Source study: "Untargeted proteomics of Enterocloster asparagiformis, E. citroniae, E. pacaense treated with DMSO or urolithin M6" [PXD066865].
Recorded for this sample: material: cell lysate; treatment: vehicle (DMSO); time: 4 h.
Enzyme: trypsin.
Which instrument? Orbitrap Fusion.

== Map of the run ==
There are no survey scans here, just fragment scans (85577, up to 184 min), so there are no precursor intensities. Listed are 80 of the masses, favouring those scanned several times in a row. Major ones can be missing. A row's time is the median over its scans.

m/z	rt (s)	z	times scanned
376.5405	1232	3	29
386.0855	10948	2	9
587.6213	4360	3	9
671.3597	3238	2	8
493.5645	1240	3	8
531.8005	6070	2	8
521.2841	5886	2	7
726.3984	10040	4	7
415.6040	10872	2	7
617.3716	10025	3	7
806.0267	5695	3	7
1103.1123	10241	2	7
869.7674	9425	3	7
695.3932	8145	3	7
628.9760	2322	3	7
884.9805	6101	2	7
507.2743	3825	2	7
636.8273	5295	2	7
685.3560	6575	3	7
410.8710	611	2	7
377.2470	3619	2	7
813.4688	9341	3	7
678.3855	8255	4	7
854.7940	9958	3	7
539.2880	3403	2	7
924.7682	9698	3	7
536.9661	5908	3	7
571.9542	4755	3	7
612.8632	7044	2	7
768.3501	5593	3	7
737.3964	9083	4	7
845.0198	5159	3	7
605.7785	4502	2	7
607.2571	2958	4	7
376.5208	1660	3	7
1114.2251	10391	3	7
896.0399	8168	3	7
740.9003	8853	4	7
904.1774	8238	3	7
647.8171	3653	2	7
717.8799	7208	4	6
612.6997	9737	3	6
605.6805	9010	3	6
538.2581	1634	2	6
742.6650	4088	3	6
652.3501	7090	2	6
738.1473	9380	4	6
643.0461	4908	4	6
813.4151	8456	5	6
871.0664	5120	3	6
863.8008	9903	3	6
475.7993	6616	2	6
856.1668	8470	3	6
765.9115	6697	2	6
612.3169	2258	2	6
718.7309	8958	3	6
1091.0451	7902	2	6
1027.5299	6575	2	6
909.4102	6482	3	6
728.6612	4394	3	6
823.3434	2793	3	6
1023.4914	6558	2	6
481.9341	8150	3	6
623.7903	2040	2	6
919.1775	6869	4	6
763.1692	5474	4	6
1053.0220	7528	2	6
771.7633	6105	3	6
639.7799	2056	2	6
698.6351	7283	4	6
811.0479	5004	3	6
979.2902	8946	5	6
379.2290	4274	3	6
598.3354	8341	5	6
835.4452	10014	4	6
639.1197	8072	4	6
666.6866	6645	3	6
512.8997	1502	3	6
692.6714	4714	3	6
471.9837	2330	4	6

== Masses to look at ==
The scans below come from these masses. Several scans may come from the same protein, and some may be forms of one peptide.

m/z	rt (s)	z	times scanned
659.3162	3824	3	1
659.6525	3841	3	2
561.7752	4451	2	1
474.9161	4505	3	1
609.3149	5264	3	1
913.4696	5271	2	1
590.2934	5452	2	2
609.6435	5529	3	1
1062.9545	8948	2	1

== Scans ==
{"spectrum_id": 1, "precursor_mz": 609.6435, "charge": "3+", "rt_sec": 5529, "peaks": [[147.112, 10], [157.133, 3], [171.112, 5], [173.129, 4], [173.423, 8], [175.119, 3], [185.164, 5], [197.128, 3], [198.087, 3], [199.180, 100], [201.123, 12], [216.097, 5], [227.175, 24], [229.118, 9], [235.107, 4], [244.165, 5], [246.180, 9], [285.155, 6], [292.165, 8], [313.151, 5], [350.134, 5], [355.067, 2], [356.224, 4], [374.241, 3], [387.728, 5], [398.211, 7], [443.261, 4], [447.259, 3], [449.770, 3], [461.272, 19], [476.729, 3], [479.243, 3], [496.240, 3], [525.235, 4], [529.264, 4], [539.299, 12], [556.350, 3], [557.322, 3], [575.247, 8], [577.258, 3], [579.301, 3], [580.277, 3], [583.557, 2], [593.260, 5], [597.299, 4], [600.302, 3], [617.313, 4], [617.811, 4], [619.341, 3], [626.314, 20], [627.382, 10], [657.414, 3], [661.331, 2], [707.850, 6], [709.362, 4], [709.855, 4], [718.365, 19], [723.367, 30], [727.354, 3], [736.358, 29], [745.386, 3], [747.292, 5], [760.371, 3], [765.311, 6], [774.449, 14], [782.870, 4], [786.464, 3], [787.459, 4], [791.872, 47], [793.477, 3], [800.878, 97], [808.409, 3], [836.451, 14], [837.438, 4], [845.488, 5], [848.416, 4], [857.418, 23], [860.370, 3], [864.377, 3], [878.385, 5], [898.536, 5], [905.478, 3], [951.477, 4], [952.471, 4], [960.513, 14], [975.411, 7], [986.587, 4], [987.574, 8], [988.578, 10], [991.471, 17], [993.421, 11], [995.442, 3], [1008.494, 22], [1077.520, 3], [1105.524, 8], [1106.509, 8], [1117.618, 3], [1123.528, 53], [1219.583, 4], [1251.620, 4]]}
Leading candidate: LIEGYKN[+0.9840]GDLDFSQVK [99%]
Explained peaks:
y1+	147.112
y2+	246.180
y3+	374.241
y4+	461.272
y6+	723.367
y7+	836.451
y8+	951.477
y9+	1008.494
y10+	1123.528
y11+	1251.620
y11++	626.314
y12++	707.850
y13++	736.358
y14++	800.878
y15++	857.418
b2+	227.175
b9+	991.471
b9++	496.240
b11+	1219.583
y4-H2O+	443.261
y10-H2O+	1105.524
y10-NH3+	1106.509
y11-H2O++	617.313
y14-H2O++	791.872
y15-H2O++	848.416
b14-NH3++	782.870
a2+	199.180
internal SQ-H2O	198.087
internal DL-CO	201.123
internal SQ	216.097
internal DL	229.118
internal FS	235.107
internal YK	292.165
internal EGY	350.134
y11-H2O++ isotope	617.811

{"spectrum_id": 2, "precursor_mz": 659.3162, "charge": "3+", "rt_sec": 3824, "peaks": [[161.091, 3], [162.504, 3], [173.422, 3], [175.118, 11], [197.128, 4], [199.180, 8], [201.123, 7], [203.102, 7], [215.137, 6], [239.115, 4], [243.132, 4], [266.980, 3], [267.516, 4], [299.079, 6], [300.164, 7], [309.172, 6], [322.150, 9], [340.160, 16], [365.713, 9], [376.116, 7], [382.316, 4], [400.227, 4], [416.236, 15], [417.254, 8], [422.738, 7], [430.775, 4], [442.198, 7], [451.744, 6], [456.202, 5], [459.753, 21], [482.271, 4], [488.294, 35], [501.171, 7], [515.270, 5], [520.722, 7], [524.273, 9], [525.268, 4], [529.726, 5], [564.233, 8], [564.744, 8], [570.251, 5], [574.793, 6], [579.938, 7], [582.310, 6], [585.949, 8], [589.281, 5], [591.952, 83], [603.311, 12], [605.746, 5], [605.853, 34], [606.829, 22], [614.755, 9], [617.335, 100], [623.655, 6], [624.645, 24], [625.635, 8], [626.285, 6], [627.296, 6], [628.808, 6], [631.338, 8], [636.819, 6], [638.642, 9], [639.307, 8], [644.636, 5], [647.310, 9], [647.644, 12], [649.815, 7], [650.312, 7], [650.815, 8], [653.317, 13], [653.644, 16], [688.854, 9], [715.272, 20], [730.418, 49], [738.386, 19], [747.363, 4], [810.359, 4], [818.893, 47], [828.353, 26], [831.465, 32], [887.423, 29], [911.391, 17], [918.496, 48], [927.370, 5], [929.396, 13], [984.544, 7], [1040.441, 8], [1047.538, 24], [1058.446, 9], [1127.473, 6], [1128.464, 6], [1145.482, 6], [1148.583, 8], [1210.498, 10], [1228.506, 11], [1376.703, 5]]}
Leading candidate: TTHC[+58.0055]VDLTESTIEANKR [90%]
Explained peaks:
y1+	175.118
y3+	417.254
y4+	488.294
y5+	617.335
y5++	309.172
y6+	730.418
y6++	365.713
y7+	831.465
y7++	416.236
y8+	918.496
y8++	459.753
y9+	1047.538
y9++	524.273
y10+	1148.583
y10++	574.793
y11++	631.338
y12+	1376.703
y12++	688.854
y13++	738.386
y14++	818.893
y15++	887.423
y15+++	591.952
y16+++	625.635
b2+	203.102
b3+	340.160
b4+	501.171
b6+	715.272
b7+	828.353
b8+	929.396
b9+	1058.446
b9++	529.726
b10+	1145.482
y3-NH3+	400.227
y5-H2O++	300.164
y9-H2O++	515.270
b3-H2O+	322.150
b8-H2O+	911.391
b8-H2O++	456.202
b9-H2O+	1040.441
b9-H2O++	520.722
b10-H2O+	1127.473
b10-H2O++	564.233
b11-H2O+	1228.506
b11-H2O++	614.755
precursor-H2O+++	653.317
precursor-NH3+++	653.644
internal LT-H2O	197.128
internal LT	215.137
internal TH	239.115
internal IE	243.132
internal HC[+58.0055]	299.079
internal C[+58.0055]VD	376.116

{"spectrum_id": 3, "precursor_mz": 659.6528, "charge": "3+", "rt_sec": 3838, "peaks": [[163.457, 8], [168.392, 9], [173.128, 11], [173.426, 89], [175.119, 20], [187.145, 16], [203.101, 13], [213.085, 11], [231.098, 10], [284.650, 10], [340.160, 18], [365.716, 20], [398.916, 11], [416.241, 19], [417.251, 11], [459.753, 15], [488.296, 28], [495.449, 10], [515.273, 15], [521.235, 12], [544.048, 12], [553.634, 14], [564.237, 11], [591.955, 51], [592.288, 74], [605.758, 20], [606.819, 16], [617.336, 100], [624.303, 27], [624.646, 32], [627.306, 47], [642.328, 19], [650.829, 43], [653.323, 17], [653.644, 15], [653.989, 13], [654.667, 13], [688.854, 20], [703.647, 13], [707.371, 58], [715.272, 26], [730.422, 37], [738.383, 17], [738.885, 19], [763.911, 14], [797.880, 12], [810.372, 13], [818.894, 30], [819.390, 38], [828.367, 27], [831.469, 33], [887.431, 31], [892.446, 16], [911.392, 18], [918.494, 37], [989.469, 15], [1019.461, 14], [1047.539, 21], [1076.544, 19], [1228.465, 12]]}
Leading candidate: TTHC[+58.0055]VDLTESTIEANKR with an M+1 precursor [90%]
Explained peaks:
y1+	175.119
y3+	417.251
y4+	488.296
y5+	617.336
y6+	730.422
y6++	365.716
y7+	831.469
y7++	416.241
y8+	918.494
y8++	459.753
y9+	1047.539
y12++	688.854
y13++	738.383
y14++	818.894
y15++	887.431
y15+++	591.955
b2+	203.101
b3+	340.160
b6+	715.272
b7+	828.367
y9-H2O++	515.273
y14-NH3++	810.372
b8-H2O+	911.392
b10-H2O++	564.237
precursor-H2O+++	653.323
precursor-NH3+++	653.644
internal TE-H2O	213.085
internal TE	231.098
y15+++ isotope	592.288
y13++ isotope	738.885
y14++ isotope	819.390

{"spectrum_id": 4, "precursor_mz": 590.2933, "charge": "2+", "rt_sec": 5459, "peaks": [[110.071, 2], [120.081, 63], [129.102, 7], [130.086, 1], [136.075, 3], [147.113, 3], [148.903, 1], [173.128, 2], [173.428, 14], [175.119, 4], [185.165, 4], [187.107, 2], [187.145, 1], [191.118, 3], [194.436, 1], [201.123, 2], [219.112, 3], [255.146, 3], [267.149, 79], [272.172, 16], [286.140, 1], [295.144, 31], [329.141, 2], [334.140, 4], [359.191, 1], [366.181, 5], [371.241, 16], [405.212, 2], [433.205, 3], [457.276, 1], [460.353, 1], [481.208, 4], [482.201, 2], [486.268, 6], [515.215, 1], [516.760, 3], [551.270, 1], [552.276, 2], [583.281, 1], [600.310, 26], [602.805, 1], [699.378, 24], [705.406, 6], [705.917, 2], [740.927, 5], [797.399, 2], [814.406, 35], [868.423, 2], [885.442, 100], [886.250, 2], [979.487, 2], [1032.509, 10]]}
Leading candidate: FFADVNDVPR [99%]
Explained peaks:
y1+	175.119
y2+	272.172
y3+	371.241
y4+	486.268
y5+	600.310
y6+	699.378
y7+	814.406
y8+	885.442
y9+	1032.509
y9++	516.760
b2+	295.144
b3+	366.181
b4+	481.208
y2-NH3+	255.146
y5-NH3+	583.281
y8-NH3+	868.423
a2+	267.149
internal FA-CO	191.118
internal FA	219.112
internal ADV	286.140
internal FAD	334.140
internal FADV	433.205
immonium F	120.081

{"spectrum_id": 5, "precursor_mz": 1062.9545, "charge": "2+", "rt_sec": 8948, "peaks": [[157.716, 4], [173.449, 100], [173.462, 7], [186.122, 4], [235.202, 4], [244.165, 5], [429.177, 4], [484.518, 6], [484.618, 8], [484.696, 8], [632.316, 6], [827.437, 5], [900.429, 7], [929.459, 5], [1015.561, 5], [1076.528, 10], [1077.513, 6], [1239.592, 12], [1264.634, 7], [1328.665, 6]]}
Leading candidate: DNDQSYYYFMYNNLFK [60%]
Explained peaks:
y7+	929.459
y8+	1076.528
y9+	1239.592

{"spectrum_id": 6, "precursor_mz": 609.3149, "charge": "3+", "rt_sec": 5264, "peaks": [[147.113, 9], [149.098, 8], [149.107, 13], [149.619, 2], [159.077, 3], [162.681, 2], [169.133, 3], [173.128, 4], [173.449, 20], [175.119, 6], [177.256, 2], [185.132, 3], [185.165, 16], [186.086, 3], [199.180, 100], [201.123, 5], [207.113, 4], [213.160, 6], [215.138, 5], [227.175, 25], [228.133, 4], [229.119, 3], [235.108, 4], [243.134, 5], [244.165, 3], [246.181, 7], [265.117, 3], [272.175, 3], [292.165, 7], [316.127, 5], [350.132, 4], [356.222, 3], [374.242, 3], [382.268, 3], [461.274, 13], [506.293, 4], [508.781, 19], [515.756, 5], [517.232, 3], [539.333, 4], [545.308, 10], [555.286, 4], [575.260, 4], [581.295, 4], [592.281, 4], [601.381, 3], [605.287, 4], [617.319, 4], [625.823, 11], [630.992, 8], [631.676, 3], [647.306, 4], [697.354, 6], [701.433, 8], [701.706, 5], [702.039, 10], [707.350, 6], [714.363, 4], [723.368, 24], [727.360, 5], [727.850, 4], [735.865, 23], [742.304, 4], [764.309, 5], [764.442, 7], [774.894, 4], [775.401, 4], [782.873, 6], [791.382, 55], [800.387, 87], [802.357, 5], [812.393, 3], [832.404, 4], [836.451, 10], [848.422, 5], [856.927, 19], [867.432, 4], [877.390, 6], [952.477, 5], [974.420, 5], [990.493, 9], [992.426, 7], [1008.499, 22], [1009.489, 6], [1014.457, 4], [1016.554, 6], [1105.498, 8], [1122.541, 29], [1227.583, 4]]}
Compared with scan 1, the neutral mass is about 0.99 Da lighter. Shared peaks include scan 1's b2+, y1+, y2+, y3+, y4+, y6+, y7+ and y9+. Moved by the same mass, divided by the ion's charge: scan 1's b9+ to 990.493, y10+ to 1122.541, y11++ to 625.823, y12++ to 707.350, y13++ to 735.865.
Leading candidate: LIEGYKNGDLDFSQVK [99%]
Explained peaks:
y1+	147.113
y2+	246.181
y3+	374.242
y4+	461.274
y6+	723.368
y7+	836.451
y9+	1008.499
y10+	1122.541
y11++	625.823
y12++	707.350
y13++	735.865
y14++	800.387
y15++	856.927
b2+	227.175
b3+	356.222
b9+	990.493
y13-NH3++	727.360
y14-H2O++	791.382
y15-NH3++	848.422
a2+	199.180
internal DL-CO	201.123
internal FS-CO	207.113
internal IE-CO	215.138
internal QV	228.133
internal DL	229.119
internal FS	235.108
internal IE	243.134
internal YK	292.165
internal EGY	350.132

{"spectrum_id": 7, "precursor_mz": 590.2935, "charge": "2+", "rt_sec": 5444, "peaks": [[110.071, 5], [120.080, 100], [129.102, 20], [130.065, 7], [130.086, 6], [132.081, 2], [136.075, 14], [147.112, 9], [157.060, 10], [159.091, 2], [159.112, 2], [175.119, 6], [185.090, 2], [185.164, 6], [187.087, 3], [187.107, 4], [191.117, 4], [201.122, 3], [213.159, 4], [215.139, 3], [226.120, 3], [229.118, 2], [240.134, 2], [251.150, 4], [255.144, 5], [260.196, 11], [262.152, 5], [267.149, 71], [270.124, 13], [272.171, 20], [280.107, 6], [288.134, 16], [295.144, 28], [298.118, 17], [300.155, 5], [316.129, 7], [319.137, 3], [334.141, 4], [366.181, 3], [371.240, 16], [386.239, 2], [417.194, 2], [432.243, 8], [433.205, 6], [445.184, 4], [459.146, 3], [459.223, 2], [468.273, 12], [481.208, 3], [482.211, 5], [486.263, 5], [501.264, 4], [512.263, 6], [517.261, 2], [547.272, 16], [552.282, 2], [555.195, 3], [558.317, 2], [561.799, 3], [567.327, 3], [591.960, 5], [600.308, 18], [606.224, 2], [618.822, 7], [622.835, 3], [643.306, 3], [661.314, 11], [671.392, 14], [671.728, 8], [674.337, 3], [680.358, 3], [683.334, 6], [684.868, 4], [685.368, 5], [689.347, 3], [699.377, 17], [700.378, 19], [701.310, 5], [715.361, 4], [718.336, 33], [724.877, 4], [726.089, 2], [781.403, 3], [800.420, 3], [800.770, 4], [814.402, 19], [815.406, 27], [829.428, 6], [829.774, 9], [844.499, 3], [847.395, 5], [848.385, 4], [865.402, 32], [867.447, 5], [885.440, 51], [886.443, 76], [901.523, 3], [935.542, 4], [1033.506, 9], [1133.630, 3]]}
The same precursor as scan 4 and at about the same time. Shared peaks include scan 4's y1+, y2+, y3+, y4+, y5+, y6+, y7+ and y8+.
Leading candidate: FFADVNDVPR [99%]
Explained peaks:
y1+	175.119
y2+	272.171
y3+	371.240
y4+	486.263
y5+	600.308
y6+	699.377
y7+	814.402
y8+	885.440
b2+	295.144
b3+	366.181
b4+	481.208
y2-NH3+	255.144
a2+	267.149
internal FAD	334.141
internal FADV	433.205
immonium F	120.080

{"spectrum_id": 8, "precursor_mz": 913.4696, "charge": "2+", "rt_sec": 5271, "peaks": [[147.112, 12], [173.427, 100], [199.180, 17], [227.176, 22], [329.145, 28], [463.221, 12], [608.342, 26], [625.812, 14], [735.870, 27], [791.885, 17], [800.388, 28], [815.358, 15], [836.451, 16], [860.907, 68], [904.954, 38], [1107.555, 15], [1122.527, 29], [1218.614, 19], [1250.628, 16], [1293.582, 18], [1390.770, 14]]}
Same neutral mass as scan 6, in a different charge state and at about the same time. Shared peaks include scan 6's b2+, y1+, y7+, y10+, y11++, y13++ and y14++.
Leading candidate: LIEGYKNGDLDFSQVK [90%]
Explained peaks:
y1+	147.112
y5+	608.342
y7+	836.451
y10+	1122.527
y11+	1250.628
y11++	625.812
y13++	735.870
y14++	800.388
b2+	227.176
b11+	1218.614
y14-NH3++	791.885
a2+	199.180
precursor-NH3++	904.954
internal IEGY	463.221

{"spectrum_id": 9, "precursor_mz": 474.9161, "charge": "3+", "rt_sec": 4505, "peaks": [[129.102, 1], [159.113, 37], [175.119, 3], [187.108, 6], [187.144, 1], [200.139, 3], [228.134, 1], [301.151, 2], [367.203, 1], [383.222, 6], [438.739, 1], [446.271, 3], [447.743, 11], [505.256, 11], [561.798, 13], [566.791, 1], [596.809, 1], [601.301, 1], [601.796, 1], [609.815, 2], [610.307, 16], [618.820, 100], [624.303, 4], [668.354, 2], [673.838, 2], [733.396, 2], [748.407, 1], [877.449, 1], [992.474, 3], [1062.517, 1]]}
Leading candidate: SVNLDEYRGLTR [99%]
Explained peaks:
y1+	175.119
y4+	446.271
y6++	383.222
y7++	447.743
y8++	505.256
y9++	561.798
y10++	618.820
y11++	668.354
b2+	187.108
b3+	301.151
y6-NH3+	748.407
y7-NH3+	877.449
y7-H2O++	438.739
y8-NH3+	992.474
y10-H2O++	609.815
y10-NH3++	610.307
a2+	159.113
internal NL-CO	200.139
internal NL	228.134

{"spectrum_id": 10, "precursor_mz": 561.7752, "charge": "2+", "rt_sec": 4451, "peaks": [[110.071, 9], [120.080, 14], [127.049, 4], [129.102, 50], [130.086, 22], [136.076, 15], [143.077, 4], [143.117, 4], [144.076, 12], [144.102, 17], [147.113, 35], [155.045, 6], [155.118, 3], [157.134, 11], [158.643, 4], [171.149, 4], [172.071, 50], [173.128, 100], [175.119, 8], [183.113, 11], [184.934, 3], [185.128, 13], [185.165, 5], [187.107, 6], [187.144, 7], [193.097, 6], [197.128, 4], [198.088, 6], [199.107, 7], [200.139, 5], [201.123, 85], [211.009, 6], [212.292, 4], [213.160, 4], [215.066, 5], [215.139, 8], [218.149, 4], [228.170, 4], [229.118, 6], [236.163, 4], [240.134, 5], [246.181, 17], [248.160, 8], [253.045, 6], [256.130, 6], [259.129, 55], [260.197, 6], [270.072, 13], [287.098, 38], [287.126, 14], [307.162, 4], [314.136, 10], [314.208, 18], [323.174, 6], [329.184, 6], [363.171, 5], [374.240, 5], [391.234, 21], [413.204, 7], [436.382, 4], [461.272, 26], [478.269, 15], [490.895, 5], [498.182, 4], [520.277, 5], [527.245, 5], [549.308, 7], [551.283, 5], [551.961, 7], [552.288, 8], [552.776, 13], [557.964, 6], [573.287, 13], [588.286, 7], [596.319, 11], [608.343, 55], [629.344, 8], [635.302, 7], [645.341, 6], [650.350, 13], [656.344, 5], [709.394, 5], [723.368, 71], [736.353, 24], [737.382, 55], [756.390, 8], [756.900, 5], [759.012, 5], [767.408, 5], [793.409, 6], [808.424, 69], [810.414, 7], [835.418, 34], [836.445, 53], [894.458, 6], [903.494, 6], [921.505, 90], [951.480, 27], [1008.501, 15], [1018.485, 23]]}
Against scan 6, this peptide measures about 703.39 Da lighter. Shared peaks include scan 6's y1+, y2+, y3+, y4+, y6+, y7+ and y9+. Moved by the same mass: scan 6's b9+ to 287.098 (b3+ here).
Leading candidate: NGDLDFSQVK [99%]
Explained peaks:
y1+	147.113
y2+	246.181
y3+	374.240
y4+	461.272
y5+	608.343
y6+	723.368
y7+	836.445
y8+	951.480
y9+	1008.501
b2+	172.071
b3+	287.098
y1-H2O+	129.102
y1-NH3+	130.086
y2-H2O+	228.170
b2-NH3+	155.045
b3-NH3+	270.072
b5-NH3+	498.182
a2+	144.076
precursor-H2O++	552.776
immonium F	120.080
Probable co-eluting peptide: TVIASTASPFK, 2+, precursor 561.31. Ions: b2+ 201.123, b3+ 314.208, y3+ 391.234, y4+ 478.269, y6+ 650.350, y7+ 737.382, y8+ 808.424, y9+ 921.505

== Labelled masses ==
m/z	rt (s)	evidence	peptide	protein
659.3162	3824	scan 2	TTHC[+58.0055]VDLTESTIEANKR	nagB
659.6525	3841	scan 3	TTHC[+58.0055]VDLTESTIEANKR with an M+1 precursor	nagB
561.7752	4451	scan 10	NGDLDFSQVK	nagB
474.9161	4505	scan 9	SVNLDEYRGLTR	nagB
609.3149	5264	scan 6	LIEGYKNGDLDFSQVK	nagB
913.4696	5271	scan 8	LIEGYKNGDLDFSQVK	nagB
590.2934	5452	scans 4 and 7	FFADVNDVPR	nagB
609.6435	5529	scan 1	LIEGYKN[+0.9840]GDLDFSQVK	nagB
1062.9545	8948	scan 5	DNDQSYYYFMYNNLFK (uncertain)	nagB, if the peptide is right

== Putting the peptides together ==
- Scans 1, 2, 3, 4, 6, 7, 8, 9 and 10: 5 peptides of Glucosamine-6-phosphate deaminase (nagB, C0CVT2, [Clostridium] asparagiforme). These scans cover residues 47-74 and 151-177 of its 241 residues. Scan 5 may belong here too.